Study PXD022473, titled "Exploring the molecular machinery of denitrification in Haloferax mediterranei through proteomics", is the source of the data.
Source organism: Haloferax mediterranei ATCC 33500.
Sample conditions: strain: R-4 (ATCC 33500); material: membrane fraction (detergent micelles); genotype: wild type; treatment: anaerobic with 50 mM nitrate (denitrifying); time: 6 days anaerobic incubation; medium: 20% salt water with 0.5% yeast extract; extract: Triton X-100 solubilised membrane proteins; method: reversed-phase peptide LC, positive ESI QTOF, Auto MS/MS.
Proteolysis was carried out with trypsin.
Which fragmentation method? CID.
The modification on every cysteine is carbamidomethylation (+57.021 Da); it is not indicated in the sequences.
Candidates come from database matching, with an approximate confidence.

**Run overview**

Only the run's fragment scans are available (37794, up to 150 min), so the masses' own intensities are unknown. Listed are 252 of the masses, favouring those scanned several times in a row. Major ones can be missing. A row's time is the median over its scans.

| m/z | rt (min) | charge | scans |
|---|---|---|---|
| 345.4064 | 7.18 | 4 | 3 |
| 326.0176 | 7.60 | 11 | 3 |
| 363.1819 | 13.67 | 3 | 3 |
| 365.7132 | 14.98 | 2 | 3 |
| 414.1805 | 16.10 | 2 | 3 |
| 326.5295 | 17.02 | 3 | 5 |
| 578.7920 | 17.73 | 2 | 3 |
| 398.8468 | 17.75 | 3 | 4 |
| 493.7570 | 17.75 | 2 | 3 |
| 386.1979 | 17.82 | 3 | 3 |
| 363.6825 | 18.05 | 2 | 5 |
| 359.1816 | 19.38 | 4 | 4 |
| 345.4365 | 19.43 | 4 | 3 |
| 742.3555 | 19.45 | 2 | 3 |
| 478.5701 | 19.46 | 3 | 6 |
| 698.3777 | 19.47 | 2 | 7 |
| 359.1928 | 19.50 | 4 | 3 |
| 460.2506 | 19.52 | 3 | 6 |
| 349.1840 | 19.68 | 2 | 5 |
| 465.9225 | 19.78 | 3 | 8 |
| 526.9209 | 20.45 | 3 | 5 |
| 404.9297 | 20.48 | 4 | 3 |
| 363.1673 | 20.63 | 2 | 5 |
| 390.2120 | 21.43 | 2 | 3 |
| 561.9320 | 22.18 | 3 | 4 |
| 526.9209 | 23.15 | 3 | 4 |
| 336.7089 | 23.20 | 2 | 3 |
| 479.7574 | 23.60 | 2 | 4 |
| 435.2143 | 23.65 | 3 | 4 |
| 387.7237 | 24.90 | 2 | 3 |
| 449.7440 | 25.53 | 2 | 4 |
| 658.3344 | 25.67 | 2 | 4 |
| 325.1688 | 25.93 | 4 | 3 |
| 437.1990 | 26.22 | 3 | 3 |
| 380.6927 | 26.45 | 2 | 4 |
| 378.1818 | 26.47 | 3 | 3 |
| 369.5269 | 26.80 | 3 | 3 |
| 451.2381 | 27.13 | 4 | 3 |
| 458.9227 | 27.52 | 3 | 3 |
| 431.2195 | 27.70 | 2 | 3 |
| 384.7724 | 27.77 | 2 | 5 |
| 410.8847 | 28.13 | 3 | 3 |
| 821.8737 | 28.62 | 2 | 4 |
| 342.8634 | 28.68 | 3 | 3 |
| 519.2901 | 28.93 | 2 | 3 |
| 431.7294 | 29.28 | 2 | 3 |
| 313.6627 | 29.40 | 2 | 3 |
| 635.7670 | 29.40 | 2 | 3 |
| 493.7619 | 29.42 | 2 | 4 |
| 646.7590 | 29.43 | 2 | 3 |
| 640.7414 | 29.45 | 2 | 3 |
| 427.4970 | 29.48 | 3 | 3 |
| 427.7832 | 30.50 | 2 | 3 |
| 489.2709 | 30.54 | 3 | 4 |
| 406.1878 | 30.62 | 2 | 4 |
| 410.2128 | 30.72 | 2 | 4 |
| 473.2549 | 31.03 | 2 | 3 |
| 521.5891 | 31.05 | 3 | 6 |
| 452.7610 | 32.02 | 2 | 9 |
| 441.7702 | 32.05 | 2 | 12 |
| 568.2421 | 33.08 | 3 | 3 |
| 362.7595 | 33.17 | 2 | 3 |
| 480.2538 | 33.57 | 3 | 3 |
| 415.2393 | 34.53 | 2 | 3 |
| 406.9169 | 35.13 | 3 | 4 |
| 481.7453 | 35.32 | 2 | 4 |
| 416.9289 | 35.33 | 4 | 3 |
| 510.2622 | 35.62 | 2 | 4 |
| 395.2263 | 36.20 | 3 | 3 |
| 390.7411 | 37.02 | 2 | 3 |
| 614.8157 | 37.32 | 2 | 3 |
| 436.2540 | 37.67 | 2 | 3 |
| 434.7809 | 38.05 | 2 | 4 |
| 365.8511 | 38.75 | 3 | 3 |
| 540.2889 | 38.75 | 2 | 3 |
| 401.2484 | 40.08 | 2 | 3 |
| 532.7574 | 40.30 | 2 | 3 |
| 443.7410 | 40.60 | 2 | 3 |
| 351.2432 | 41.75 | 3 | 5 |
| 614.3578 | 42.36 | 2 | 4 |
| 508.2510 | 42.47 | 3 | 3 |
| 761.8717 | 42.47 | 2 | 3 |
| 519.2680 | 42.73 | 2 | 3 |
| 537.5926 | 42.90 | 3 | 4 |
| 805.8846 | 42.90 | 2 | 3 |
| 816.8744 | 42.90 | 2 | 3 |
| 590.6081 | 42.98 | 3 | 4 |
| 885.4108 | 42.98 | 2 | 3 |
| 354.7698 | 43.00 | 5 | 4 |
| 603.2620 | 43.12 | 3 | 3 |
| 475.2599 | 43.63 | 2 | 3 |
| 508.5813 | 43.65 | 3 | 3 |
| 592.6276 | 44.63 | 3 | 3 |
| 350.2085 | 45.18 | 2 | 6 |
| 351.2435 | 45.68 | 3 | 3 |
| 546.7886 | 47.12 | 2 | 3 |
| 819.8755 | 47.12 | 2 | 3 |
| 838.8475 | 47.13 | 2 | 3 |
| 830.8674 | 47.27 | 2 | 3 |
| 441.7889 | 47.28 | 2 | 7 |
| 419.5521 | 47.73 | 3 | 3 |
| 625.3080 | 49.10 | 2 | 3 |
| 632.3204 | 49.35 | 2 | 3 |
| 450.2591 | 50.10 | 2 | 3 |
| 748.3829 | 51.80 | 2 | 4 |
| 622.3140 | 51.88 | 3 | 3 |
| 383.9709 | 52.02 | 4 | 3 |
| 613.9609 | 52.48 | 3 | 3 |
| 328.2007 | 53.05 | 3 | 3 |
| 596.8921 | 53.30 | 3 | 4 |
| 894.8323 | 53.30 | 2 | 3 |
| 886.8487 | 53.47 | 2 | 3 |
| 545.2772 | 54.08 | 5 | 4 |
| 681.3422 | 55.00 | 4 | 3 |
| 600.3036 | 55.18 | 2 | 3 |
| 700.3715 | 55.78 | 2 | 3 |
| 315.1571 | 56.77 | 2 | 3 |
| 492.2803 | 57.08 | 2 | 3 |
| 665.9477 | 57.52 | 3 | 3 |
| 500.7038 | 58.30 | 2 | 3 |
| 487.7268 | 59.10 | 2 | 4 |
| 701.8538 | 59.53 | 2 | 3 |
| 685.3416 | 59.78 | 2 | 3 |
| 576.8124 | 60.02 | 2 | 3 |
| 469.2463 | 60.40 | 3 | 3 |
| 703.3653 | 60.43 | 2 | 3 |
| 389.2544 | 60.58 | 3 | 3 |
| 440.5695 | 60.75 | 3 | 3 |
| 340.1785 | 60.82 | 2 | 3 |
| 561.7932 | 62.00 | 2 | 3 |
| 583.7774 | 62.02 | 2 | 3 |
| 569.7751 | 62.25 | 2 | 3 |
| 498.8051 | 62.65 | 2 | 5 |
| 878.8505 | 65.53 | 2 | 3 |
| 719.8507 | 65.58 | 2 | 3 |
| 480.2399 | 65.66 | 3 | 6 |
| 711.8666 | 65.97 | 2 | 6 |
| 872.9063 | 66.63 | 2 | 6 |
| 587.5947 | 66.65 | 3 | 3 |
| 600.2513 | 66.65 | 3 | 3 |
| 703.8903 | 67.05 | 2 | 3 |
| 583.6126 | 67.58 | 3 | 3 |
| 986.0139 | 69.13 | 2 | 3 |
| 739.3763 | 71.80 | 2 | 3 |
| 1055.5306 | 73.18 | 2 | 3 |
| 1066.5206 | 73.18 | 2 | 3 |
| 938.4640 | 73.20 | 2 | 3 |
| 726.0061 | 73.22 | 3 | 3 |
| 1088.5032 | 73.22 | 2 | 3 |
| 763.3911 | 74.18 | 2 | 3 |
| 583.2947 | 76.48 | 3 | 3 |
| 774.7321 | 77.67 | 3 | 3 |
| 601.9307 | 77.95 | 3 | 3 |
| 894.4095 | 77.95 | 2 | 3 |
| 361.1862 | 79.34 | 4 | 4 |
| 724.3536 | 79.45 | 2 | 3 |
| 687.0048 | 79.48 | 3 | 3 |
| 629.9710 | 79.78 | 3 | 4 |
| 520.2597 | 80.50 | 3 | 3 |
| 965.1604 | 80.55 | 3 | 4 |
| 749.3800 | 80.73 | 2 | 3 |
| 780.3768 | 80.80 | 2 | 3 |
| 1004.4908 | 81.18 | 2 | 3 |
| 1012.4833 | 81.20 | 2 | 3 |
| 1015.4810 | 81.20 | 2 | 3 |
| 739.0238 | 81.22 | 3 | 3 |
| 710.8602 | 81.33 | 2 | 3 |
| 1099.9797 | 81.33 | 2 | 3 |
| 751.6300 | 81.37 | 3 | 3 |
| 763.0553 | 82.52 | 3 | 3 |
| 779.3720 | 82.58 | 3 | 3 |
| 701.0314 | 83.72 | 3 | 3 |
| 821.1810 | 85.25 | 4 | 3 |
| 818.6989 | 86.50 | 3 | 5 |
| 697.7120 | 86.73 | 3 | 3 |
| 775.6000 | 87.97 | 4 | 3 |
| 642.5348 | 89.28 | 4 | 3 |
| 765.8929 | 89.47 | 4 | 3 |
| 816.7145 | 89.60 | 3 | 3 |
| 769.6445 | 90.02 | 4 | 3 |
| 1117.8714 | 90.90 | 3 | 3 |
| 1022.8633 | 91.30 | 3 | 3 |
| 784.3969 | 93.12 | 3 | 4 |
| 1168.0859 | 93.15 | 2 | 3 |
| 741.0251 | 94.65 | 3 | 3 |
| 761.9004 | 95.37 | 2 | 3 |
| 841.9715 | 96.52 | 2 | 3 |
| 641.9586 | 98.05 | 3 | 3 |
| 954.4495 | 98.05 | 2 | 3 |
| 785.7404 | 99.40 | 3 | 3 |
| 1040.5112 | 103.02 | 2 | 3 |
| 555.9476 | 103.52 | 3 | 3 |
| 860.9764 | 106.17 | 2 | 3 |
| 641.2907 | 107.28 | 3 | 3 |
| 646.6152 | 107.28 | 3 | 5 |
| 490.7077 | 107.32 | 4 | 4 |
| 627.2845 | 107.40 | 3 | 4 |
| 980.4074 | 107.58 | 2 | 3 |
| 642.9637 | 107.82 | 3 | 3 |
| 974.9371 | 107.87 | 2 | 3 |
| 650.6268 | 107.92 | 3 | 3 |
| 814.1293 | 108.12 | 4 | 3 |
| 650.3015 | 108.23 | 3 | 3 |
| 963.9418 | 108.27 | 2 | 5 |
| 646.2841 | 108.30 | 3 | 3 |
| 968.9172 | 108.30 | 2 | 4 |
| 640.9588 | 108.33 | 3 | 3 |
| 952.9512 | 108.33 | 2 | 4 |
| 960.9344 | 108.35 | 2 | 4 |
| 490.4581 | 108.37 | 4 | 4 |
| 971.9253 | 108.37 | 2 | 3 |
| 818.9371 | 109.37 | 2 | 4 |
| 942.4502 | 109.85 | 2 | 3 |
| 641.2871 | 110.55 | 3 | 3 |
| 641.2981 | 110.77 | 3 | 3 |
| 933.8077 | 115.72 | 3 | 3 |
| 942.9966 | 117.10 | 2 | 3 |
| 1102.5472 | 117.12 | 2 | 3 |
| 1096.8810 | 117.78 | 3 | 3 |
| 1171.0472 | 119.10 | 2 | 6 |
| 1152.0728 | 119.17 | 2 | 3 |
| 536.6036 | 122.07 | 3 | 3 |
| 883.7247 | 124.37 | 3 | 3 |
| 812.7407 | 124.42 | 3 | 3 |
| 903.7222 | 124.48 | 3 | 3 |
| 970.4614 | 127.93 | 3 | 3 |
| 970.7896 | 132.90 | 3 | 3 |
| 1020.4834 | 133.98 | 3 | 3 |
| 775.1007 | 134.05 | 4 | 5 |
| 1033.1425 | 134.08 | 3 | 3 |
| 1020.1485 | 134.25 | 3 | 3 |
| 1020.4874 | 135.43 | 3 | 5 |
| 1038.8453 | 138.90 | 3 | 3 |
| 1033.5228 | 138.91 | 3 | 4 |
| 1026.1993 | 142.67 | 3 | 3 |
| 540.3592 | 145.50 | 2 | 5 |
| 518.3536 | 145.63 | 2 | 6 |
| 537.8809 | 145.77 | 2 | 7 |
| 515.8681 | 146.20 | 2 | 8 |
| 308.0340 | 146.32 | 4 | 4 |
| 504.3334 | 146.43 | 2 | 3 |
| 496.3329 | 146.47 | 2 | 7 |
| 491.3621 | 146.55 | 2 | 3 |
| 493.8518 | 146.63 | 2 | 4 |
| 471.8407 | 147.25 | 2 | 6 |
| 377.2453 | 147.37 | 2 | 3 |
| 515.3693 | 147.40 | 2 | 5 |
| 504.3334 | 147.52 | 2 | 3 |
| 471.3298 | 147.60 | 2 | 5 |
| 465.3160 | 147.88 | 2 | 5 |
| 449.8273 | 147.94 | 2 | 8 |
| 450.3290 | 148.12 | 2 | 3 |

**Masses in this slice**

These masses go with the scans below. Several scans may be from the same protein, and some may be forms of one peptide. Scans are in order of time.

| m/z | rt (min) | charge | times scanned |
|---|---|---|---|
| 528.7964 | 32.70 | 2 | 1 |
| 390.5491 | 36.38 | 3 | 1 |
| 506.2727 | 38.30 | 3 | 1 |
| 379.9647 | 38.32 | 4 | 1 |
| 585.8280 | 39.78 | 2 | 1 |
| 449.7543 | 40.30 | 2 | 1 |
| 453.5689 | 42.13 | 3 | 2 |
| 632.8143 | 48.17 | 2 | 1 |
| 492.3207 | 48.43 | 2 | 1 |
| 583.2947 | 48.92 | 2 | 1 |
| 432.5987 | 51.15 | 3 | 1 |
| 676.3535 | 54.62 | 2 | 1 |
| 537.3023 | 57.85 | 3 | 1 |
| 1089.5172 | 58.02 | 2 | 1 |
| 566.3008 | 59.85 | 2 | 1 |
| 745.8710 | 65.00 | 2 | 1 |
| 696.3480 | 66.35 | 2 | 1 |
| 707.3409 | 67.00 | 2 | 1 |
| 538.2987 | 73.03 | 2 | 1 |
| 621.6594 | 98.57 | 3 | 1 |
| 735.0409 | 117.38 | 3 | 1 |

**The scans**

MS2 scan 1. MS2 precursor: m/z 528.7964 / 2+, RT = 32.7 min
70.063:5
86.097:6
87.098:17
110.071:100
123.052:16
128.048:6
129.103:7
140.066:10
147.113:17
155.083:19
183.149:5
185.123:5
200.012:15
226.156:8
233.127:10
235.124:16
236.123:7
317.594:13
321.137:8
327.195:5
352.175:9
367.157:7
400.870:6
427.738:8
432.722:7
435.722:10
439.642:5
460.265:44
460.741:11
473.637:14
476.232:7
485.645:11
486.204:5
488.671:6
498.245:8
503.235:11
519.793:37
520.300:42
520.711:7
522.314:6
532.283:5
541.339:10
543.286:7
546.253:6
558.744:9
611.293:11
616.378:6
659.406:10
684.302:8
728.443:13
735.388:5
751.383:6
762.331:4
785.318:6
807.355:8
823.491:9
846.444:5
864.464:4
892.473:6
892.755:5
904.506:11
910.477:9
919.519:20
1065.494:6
Marked peaks:
mz,ion
147.113,y1+
659.406,y6+
919.519,y8+
460.265,y8++
235.124,b2+
684.302,b6+
910.477,b8+
129.103,y1-H2O+
541.339,y5-NH3+
892.473,b8-H2O+
519.793,precursor-H2O++
70.063,imm(P)
86.097,imm(L/I)
110.071,imm(H)
520.300,precursor-H2O++ M+1
Assignment: HPYTQGLLK, probability 0.99
Source protein: Nickel import system ATP-binding protein NikD (oppD2, I3R0P3)

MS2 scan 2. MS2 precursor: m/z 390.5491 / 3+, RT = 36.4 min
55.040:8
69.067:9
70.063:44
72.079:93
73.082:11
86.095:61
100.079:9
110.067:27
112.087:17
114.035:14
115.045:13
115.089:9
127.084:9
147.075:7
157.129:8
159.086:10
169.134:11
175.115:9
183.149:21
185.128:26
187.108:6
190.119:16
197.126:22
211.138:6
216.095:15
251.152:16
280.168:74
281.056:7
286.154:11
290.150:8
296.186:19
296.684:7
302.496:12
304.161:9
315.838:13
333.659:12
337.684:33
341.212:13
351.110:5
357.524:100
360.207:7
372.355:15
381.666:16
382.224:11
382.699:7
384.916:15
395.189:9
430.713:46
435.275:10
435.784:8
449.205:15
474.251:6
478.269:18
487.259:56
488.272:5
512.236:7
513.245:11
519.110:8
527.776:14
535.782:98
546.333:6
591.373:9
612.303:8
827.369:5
Marked peaks:
mz,ion
290.150,y2+
280.168,y4++
337.684,y5++
395.189,y6++
430.713,y7++
487.259,y8++
535.782,y9++
357.524,y9+++
197.126,b2+
478.269,b5-H2O+
169.134,a2+
185.128,IA internal
512.236,PIADD internal
70.063,imm(P)
72.079,imm(V)
86.095,imm(L/I)
112.087,imm(R-NH3)
73.082,imm(V) M+1
Assignment: VPIADDIRDR, probability 0.99
Source protein: ATPase AAA (moxR4, I3R418)

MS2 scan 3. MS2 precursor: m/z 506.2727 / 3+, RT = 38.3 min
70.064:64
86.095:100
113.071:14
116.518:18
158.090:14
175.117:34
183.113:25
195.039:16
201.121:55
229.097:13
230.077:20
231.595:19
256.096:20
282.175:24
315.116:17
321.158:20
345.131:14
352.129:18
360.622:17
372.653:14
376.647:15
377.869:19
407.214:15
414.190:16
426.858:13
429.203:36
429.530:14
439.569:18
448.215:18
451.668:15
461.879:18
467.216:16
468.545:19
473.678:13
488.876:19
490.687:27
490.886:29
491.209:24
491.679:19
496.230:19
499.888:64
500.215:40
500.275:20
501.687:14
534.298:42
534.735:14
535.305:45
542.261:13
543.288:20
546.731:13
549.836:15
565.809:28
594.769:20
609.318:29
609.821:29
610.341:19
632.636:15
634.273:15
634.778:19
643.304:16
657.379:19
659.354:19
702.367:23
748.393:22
Marked peaks:
mz,ion
175.117,y1+
565.809,y10++
609.318,y11++
439.569,y12+++
702.367,y13++
201.121,b2+
158.090,y1-NH3+
183.113,b2-H2O+
282.175,b3-H2O+
500.275,precursor-H2O+++
70.064,imm(P)
86.095,imm(L/I)
609.821,y11++ M+1
Assignment: ISVSPLTAPHTTHR, probability 0.60; alternatively something unlisted, probability 0.40
Source protein: 5'-nucleotidase SurE (surE, I3R4D4), if the peptide is right

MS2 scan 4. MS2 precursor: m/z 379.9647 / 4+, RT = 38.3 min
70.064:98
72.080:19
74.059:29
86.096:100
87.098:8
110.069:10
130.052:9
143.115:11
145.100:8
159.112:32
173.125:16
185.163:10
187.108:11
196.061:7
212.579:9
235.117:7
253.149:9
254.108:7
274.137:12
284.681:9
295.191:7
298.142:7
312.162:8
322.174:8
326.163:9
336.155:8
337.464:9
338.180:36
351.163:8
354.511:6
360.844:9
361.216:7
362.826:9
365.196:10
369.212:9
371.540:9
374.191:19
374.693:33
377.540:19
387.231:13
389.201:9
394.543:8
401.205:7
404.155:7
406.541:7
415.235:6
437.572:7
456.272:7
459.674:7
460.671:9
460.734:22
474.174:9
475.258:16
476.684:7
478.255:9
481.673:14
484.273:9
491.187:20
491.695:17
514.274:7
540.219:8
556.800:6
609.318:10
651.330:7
Marked peaks:
mz,ion
514.274,y4+
651.330,y5+
326.163,y5++
374.693,y6++
460.734,y8++
377.540,y10+++
609.318,y11++
406.541,y11+++
484.273,b5+
401.205,y7-H2O++
556.800,y10-H2O++
369.212,b4-H2O+
173.125,a2+
159.112,SV-CO internal
187.108,SV internal
235.117,PH internal
274.137,SVS internal
70.064,imm(P)
72.080,imm(V)
74.059,imm(T)
86.096,imm(L/I)
110.069,imm(H)
87.098,imm(L/I) M+1
Assignment: ISVSPLTAPHTTHR, probability 0.99
Source protein: 5'-nucleotidase SurE (surE, I3R4D4)

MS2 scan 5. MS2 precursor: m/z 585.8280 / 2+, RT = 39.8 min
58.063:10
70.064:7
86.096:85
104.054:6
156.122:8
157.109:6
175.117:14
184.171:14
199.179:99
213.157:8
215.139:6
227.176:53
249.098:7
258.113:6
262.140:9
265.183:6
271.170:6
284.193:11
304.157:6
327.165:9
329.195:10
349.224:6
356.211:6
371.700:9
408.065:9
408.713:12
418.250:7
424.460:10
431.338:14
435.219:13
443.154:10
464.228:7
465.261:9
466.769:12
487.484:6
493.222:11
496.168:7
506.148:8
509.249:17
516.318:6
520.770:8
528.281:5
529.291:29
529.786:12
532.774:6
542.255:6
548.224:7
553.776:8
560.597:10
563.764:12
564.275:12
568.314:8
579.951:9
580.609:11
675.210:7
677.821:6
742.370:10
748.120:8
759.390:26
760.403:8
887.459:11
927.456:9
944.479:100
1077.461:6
Marked peaks:
mz,ion
175.117,y1+
304.157,y2+
516.318,y4+
759.390,y6+
887.459,y7+
944.479,y8+
529.291,y9++
227.176,b2+
284.193,b3+
157.109,y1-H2O+
742.370,y6-NH3+
435.219,y7-H2O++
927.456,y8-NH3+
464.228,y8-NH3++
520.770,y9-NH3++
199.179,a2+
213.157,VI internal
86.096,imm(L/I)
Assignment: IIGQQDVIER, probability 0.99
Source protein: ATPase AAA (moxR4, I3R418)

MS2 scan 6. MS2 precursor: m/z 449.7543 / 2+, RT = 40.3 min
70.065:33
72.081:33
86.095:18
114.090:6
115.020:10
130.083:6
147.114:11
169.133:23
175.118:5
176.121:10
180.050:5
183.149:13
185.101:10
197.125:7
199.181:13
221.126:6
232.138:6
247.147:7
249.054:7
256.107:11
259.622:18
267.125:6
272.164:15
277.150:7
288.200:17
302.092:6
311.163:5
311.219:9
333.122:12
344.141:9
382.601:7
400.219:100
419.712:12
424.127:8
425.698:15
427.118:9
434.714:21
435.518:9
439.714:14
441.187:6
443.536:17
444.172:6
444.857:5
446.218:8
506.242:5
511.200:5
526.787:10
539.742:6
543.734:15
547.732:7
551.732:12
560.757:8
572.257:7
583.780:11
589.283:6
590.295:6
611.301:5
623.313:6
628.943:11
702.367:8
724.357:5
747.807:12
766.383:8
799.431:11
Marked peaks:
mz,ion
175.118,y1+
288.200,y2+
589.283,y5+
702.367,y6+
799.431,y7+
400.219,y7++
197.125,b2+
611.301,b6+
572.257,y5-NH3+
169.133,a2+
344.141,DDI internal
70.065,imm(P)
72.081,imm(V)
86.095,imm(L/I)
Assignment: VPIADDIR, probability 0.98
Source protein: ATPase AAA (moxR4, I3R418)

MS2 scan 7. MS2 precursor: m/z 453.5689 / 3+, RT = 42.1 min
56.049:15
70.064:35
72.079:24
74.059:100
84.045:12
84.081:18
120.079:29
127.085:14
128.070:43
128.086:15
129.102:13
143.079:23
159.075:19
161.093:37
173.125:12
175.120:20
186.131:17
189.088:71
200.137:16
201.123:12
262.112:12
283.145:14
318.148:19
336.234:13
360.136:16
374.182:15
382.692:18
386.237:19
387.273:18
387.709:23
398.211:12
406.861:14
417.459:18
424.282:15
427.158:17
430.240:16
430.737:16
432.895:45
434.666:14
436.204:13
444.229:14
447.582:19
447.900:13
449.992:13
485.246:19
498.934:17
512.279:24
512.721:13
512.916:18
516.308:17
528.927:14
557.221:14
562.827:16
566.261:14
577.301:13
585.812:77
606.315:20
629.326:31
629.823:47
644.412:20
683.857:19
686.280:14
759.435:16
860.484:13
Marked peaks:
mz,ion
175.120,y1+
387.273,y3+
516.308,y4+
644.412,y5+
759.435,y6+
860.484,y7+
430.737,y7++
512.279,y8++
585.812,y9++
629.326,y10++
189.088,b2+
577.301,y9-NH3++
318.148,b3-H2O+
74.059,a1+
161.093,a2+
447.900,precursor-NH3+++
72.079,imm(V)
84.045,imm(E-H2O)
84.081,imm(K-NH3)
120.079,imm(F)
629.823,y10++ M+1
Assignment: TSFYTDKEVIR, probability 0.99
Source protein: Nickel import system ATP-binding protein NikD (oppD2, I3R0P3)

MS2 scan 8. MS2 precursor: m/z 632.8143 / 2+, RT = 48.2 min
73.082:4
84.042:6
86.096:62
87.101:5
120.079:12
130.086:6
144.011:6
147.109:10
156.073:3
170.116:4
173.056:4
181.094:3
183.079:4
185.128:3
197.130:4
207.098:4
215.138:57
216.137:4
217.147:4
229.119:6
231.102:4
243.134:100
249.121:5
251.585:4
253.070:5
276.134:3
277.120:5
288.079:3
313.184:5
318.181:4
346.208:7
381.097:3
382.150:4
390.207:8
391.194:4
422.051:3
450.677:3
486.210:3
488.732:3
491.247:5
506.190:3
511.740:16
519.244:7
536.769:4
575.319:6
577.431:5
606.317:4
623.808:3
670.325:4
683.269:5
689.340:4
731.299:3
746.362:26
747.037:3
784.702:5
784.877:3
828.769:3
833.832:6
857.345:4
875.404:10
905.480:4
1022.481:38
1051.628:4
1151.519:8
Marked peaks:
mz,ion
346.208,y3+
689.340,y6+
746.362,y7+
875.404,y8+
1022.481,y9+
511.740,y9++
1151.519,y10+
243.134,b2+
390.207,b3+
519.244,b4+
130.086,y1-NH3+
215.138,a2+
491.247,a4+
623.808,precursor-H2O++
173.056,GD internal
185.128,LA internal
229.119,DL internal
249.121,EF-CO internal
277.120,EF internal
313.184,LAQ internal
86.096,imm(L/I)
120.079,imm(F)
87.101,imm(L/I) M+1
Assignment: IEFEGDDLAQK, probability 0.90
Source protein: Nickel import system ATP-binding protein NikD (oppD2, I3R0P3)

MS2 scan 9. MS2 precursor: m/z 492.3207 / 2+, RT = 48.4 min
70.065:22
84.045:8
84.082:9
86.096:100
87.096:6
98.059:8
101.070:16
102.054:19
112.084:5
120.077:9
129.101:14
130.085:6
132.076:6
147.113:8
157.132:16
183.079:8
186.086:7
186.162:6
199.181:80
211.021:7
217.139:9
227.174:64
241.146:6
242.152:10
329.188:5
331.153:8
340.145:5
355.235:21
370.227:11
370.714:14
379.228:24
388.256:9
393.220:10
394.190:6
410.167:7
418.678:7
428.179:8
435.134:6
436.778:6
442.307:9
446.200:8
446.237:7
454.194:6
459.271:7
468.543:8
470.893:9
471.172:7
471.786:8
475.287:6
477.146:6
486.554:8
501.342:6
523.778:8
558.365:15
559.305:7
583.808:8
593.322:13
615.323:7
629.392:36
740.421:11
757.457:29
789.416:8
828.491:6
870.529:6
Marked peaks:
mz,ion
147.113,y1+
388.256,y3+
501.342,y4+
558.365,y5+
629.392,y6+
757.457,y7+
379.228,y7++
870.529,y8+
227.174,b2+
355.235,b3+
129.101,y1-H2O+
130.085,y1-NH3+
740.421,y7-NH3+
370.714,y7-NH3++
199.181,a2+
242.152,LQ internal
84.045,imm(Q-NH3)
84.082,imm(K-NH3)
86.096,imm(L/I)
101.070,imm(Q)
Assignment: LLQAGLIQK, probability 0.99
Source protein: Transcription regulator TrmB N-terminal domain-containing protein (HFX_1440, I3R4I9)

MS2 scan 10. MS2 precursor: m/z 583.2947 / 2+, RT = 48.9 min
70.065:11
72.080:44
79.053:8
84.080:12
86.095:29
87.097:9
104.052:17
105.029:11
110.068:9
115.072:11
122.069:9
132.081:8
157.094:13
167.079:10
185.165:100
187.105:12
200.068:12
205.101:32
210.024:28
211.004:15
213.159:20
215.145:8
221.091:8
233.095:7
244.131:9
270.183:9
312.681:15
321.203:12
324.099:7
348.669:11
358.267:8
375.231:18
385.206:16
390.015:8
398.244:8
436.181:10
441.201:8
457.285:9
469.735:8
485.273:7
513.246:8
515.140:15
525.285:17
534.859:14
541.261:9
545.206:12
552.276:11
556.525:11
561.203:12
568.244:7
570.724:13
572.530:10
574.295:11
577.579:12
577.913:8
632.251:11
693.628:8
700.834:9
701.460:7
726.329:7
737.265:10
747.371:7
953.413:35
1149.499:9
Marked peaks:
mz,ion
953.413,y9+
213.159,b2+
270.183,b3+
385.206,b4+
185.165,a2+
574.295,precursor-H2O++
72.080,imm(V)
84.080,imm(K-NH3)
86.095,imm(L/I)
Assignment: LVGDVDFDSAK, probability 0.90
Source protein: Bifunctional protein FolD (folD, I3R8G7)

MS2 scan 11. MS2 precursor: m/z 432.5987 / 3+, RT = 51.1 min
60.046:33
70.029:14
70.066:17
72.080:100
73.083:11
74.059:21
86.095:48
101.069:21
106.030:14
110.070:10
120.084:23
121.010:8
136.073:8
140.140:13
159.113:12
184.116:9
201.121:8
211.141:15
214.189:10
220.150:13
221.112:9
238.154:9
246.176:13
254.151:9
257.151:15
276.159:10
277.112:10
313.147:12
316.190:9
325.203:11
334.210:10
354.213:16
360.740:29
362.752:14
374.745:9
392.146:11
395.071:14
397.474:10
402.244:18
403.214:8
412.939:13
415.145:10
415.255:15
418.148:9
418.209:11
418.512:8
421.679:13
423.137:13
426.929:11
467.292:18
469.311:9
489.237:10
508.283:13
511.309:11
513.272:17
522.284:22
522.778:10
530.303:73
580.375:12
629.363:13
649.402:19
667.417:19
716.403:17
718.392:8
Marked peaks:
mz,ion
402.244,y3+
530.303,y4+
629.363,y5+
716.403,y6+
415.255,y7++
354.213,b4+
467.292,b5+
580.375,b6+
667.417,b7+
334.210,b7++
513.272,y4-NH3+
511.309,y9-H2O++
649.402,b7-H2O+
325.203,b7-H2O++
374.745,b8-H2O++
426.929,precursor-NH3+++
201.121,LS internal
211.141,PI internal
70.066,imm(P)
72.080,imm(V)
86.095,imm(L/I)
73.083,imm(V) M+1
Assignment: GAKPILSVQNLR, probability 0.99
Source protein: Nickel import system ATP-binding protein NikD (oppD2, I3R0P3)

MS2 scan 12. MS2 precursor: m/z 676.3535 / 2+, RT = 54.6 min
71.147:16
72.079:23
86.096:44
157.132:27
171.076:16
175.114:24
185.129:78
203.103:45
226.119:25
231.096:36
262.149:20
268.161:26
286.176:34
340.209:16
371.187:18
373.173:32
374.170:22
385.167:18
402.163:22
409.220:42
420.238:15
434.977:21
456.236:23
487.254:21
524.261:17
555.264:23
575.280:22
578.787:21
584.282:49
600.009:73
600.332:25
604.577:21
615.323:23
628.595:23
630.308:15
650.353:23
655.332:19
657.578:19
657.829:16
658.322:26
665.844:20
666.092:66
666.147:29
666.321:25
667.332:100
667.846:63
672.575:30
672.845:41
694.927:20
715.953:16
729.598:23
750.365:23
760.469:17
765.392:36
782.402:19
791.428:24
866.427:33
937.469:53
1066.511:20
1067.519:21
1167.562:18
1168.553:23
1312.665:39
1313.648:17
Marked peaks:
mz,ion
262.149,y2+
409.220,y3+
650.353,y5+
765.392,y6+
866.427,y7+
937.469,y8+
1066.511,y9+
1167.562,y10+
584.282,y10++
185.129,b2+
286.176,b3+
575.280,y10-H2O++
268.161,b3-H2O+
157.132,a2+
667.332,precursor-H2O++
86.096,imm(L/I)
1067.519,y9+ M+1
Assignment: ALTEATDLQFSR, probability 0.99
Source protein: ATPase AAA (moxR4, I3R418)

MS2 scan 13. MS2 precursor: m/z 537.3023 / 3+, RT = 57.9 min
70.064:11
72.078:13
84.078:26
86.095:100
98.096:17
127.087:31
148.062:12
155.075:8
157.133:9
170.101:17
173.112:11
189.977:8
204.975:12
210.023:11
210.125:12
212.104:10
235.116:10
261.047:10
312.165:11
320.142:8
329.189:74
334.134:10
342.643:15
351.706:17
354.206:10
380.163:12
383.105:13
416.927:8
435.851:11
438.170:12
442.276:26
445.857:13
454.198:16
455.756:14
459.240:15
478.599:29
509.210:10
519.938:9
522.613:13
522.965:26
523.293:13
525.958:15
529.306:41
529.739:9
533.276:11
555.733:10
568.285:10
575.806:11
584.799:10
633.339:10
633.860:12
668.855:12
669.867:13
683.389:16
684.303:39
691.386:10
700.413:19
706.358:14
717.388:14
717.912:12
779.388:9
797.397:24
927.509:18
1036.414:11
Marked peaks:
mz,ion
329.189,y3+
442.276,y4+
529.306,y5+
700.413,y6+
235.116,b2+
684.303,b6+
797.397,b7+
584.799,b10++
312.165,y3-NH3+
683.389,y6-NH3+
380.163,b3-H2O+
779.388,b7-H2O+
575.806,b10-H2O++
70.064,imm(P)
86.095,imm(L/I)
Assignment: HPYTQGLLK(carb)SIPGR, probability 0.90
Source protein: Nickel import system ATP-binding protein NikD (oppD2, I3R0P3)

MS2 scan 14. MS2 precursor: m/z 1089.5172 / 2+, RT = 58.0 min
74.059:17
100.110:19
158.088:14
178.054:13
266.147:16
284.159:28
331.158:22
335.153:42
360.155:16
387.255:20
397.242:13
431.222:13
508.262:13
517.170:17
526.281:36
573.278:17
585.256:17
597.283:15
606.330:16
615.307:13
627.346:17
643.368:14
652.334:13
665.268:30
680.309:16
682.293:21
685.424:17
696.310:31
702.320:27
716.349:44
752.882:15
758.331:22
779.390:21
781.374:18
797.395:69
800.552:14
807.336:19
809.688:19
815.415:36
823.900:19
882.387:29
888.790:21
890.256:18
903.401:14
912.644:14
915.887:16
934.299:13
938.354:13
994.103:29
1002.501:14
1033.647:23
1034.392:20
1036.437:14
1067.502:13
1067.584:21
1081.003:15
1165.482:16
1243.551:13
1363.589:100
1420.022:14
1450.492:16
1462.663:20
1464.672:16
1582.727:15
Marked peaks:
mz,ion
335.153,y2+
696.310,y5+
1165.482,y9+
1363.589,y11+
682.293,y11++
1462.663,y12+
882.387,y15++
716.349,b7+
815.415,b8+
807.336,y6-H2O+
284.159,b3-H2O+
397.242,b4-H2O+
526.281,b5-H2O+
797.395,b8-H2O+
1464.672,b14-H2O+
1081.003,precursor-NH3++
74.059,imm(T)
Assignment: LSTIEGDVPTPNEEPTYCR, probability 0.90
Source protein: Nickel import system ATP-binding protein NikD (oppD2, I3R0P3)

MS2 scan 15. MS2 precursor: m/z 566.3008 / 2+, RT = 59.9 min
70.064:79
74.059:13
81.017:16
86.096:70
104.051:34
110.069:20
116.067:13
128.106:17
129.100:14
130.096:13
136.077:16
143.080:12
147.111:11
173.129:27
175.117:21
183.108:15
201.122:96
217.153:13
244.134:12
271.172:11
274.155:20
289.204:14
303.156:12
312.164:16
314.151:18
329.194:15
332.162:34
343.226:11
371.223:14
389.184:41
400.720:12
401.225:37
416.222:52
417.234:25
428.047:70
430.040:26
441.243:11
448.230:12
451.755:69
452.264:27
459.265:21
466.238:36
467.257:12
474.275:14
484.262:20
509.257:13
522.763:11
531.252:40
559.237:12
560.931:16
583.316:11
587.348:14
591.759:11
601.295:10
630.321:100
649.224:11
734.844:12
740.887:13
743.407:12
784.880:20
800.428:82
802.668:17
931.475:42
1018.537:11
Marked peaks:
mz,ion
175.117,y1+
329.194,y3+
416.222,y4+
531.252,y5+
630.321,y6+
743.407,y7+
800.428,y8+
400.720,y8++
931.475,y9+
466.238,y9++
201.122,b2+
332.162,b3+
389.184,b4+
312.164,y3-NH3+
314.151,b3-H2O+
484.262,b5-H2O+
583.316,b6-H2O+
173.129,a2+
401.225,MGLV internal
70.064,imm(P)
86.096,imm(L/I)
104.051,imm(M)
Assignment: SIMGLVDSPGR, probability 0.99
Source protein: Nickel import system ATP-binding protein NikD (oppD2, I3R0P3)

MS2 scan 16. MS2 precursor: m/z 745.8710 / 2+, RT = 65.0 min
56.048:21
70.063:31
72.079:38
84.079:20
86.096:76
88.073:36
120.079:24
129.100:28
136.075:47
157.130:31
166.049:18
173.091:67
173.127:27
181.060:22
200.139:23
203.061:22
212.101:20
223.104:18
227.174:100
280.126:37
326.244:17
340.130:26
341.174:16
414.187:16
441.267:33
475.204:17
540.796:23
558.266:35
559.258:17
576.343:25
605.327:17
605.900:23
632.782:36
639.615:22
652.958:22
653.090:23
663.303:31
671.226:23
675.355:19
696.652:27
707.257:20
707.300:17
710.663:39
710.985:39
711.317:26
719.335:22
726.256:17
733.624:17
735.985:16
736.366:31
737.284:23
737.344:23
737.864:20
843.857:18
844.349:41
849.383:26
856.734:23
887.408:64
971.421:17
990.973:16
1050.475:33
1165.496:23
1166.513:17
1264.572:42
Marked peaks:
mz,ion
887.408,y7+
1050.475,y8+
1165.496,y9+
1264.572,y10+
632.782,y10++
227.174,b2+
326.244,b3+
441.267,b4+
70.063,imm(P)
72.079,imm(V)
86.096,imm(L/I)
136.075,imm(Y)
Assignment: ILVDYPELDEER, probability 0.90
Source protein: ATPase AAA (moxR4, I3R418)

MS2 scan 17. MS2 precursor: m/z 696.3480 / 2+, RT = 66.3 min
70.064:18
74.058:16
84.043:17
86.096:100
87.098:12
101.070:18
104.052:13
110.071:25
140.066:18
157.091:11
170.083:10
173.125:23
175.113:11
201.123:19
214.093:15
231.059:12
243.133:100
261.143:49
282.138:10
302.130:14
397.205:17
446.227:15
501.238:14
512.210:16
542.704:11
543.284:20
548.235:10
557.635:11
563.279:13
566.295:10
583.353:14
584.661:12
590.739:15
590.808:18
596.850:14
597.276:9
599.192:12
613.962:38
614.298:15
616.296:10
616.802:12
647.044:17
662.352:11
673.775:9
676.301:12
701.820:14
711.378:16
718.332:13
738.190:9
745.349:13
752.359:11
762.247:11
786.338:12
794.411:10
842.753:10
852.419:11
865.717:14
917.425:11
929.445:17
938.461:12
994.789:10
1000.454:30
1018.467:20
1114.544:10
Marked peaks:
mz,ion
261.143,y2+
616.296,b7+
917.425,b10+
1018.467,b11+
243.133,y2-H2O+
1000.454,b11-H2O+
84.043,imm(E-H2O)
86.096,imm(L/I)
87.098,imm(L/I) M+1
Assignment: VGSSGEVTAETIEL, probability 0.80; alternatively something unlisted, probability 0.20
Source protein: Uncharacterized protein (HFX_0157, I3R0Y8), if the peptide is right

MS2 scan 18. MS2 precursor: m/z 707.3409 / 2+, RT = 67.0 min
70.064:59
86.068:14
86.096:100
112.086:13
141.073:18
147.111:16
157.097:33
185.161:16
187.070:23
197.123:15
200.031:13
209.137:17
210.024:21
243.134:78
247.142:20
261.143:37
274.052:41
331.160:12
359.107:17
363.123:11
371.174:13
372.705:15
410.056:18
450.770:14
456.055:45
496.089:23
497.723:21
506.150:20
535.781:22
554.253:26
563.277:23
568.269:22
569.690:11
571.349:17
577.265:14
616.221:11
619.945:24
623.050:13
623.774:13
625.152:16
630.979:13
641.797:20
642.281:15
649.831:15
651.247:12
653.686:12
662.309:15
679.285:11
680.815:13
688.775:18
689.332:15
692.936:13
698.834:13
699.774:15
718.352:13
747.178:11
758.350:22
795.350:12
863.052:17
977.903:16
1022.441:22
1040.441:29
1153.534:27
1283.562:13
Marked peaks:
mz,ion
261.143,y2+
157.097,b2+
331.160,b4+
1040.441,b11+
1153.534,b12+
243.134,y2-H2O+
1022.441,b11-H2O+
698.834,precursor-NH3++
86.096,imm(L/I)
Assignment: VGSSGEVTAETIEL, carrying a sodium ion in place of a proton (+21.982 Da) at an undetermined site, probability 0.40; alternatively something unlisted, probability 0.60
Source protein: Uncharacterized protein (HFX_0157, I3R0Y8), if the peptide is right

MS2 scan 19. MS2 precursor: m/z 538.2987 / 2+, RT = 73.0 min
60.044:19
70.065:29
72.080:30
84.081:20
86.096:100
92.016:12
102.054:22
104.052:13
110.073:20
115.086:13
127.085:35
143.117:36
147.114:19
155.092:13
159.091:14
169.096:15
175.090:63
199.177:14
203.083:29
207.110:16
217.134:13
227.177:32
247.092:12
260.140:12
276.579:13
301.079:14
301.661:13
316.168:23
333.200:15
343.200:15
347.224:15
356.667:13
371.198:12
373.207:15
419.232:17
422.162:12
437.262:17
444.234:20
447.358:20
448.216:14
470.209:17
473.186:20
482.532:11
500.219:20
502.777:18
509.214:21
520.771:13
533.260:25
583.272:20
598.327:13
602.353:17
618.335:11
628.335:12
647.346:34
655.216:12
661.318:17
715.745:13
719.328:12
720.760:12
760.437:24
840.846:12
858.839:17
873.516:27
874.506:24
Marked peaks:
mz,ion
147.114,y1+
347.224,y3+
647.346,y5+
760.437,y6+
873.516,y7+
437.262,y7++
502.777,y8++
203.083,b2+
316.168,b3+
175.090,a2+
72.080,imm(V)
84.081,imm(K-NH3)
86.096,imm(L/I)
104.052,imm(M)
159.091,imm(W)
Assignment: AMLLWNTVK, probability 0.90
Source protein: Bifunctional protein FolD (folD, I3R8G7)

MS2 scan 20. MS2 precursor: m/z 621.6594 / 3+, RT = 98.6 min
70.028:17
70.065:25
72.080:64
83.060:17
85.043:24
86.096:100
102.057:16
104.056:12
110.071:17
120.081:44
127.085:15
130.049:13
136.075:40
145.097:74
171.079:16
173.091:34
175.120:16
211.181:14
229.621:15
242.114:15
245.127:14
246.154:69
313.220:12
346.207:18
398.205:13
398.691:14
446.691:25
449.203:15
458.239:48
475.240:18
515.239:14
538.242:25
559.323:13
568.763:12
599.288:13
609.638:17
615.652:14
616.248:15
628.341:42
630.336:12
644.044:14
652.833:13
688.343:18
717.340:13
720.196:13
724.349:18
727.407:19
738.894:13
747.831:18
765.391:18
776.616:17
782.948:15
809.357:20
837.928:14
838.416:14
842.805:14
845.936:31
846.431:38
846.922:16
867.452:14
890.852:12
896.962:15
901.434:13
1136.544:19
Marked peaks:
mz,ion
175.120,y1+
246.154,y2+
458.239,y4+
229.621,y4++
628.341,y6+
727.407,y7+
475.240,y9++
652.833,y12++
845.936,y16++
173.091,b2+
1136.544,b11+
242.114,b3-H2O+
145.097,a2+
615.652,precursor-H2O+++
70.065,imm(P)
72.080,imm(V)
86.096,imm(L/I)
846.431,y16++ M+1
Assignment: ATSEAVELLEAVGIPDAR, carrying a sodium ion in place of a proton (+21.982 Da) at an undetermined site, probability 0.40; alternatively something unlisted, probability 0.60
Source protein: Nickel import system ATP-binding protein NikD (oppD2, I3R0P3), if the peptide is right

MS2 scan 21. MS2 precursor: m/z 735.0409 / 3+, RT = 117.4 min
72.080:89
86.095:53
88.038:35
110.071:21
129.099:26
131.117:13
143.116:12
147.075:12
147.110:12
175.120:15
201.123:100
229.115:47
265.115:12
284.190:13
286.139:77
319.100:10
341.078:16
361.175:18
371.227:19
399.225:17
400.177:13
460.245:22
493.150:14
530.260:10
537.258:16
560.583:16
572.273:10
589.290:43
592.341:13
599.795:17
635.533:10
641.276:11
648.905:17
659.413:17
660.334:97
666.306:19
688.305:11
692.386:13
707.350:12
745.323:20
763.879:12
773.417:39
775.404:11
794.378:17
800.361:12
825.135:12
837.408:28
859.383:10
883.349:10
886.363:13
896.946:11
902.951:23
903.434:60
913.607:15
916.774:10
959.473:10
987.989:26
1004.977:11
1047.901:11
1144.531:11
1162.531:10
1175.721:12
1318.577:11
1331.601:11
Marked peaks:
mz,ion
175.120,y1+
361.175,y3+
460.245,y4+
589.290,y5+
660.334,y6+
773.417,y7+
707.350,y13++
763.879,y14++
837.408,y15++
902.951,y16++
959.473,y17++
987.989,y18++
229.115,b2+
286.139,b3+
399.225,b4+
530.260,b5+
572.273,b10++
1331.601,b12+
666.306,b12++
88.038,a1+
201.123,a2+
371.227,a4+
72.080,imm(V)
86.095,imm(L/I)
110.071,imm(H)
Assignment: DLGIMFITHDMGVIAEVADR, probability 0.99
Source protein: Nickel import system ATP-binding protein NikD (oppD2, I3R0P3)

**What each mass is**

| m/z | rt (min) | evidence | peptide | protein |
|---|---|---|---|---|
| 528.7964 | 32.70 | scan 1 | HPYTQGLLK | oppD2 |
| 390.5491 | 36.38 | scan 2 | VPIADDIRDR | moxR4 |
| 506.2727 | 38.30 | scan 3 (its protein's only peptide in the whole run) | ISVSPLTAPHTTHR (uncertain) | surE, if the peptide is right (rests on one peptide) |
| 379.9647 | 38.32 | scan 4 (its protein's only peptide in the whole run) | ISVSPLTAPHTTHR | surE (rests on one peptide) |
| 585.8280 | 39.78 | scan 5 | IIGQQDVIER | moxR4 |
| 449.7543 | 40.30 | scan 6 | VPIADDIR | moxR4 |
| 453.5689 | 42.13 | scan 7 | TSFYTDKEVIR | oppD2 |
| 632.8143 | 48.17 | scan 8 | IEFEGDDLAQK | oppD2 |
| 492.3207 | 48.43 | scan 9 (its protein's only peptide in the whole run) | LLQAGLIQK | Transcription regulator TrmB N-terminal domain-containing protein (I3R4I9) (rests on one peptide) |
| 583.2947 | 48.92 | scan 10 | LVGDVDFDSAK | folD |
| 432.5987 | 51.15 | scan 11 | GAKPILSVQNLR | oppD2 |
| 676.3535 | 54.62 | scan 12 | ALTEATDLQFSR | moxR4 |
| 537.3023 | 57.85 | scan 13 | HPYTQGLLK(carb)SIPGR | oppD2 |
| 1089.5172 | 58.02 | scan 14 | LSTIEGDVPTPNEEPTYCR | oppD2 |
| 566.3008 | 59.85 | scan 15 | SIMGLVDSPGR | oppD2 |
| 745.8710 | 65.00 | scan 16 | ILVDYPELDEER | moxR4 |
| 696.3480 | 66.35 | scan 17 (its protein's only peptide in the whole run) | VGSSGEVTAETIEL (uncertain) | Uncharacterized protein (I3R0Y8), if the peptide is right (rests on one peptide) |
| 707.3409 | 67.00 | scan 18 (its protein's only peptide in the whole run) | VGSSGEVTAETIEL + a sodium ion in place of a proton (+21.982 Da) (site open) (only a guess) | Uncharacterized protein (I3R0Y8), if the peptide is right (rests on one peptide) |
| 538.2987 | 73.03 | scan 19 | AMLLWNTVK | folD |
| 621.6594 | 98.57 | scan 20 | ATSEAVELLEAVGIPDAR + a sodium ion in place of a proton (+21.982 Da) (site open) (only a guess) | oppD2, if the peptide is right |
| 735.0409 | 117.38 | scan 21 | DLGIMFITHDMGVIAEVADR | oppD2 |

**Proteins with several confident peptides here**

- Scans 1, 7, 8, 11, 13, 14, 15 and 21: 8 peptides of Nickel import system ATP-binding protein NikD (oppD2, I3R0P3). These scans cover residues 7-29, 60-70, 76-86, 212-231, 255-268 and 275-293 of its 350 residues. Scan 20 may belong here too.
- Scans 2, 5, 6, 12 and 16: 5 peptides of ATPase AAA (moxR4, I3R418). These scans cover residues 61-70, 97-108, 214-225 and 259-268 of its 349 residues.
- Scans 10 and 19: 2 peptides of Bifunctional protein FolD (folD, I3R8G7). These scans cover residues 247-257 and 276-284 of its 297 residues.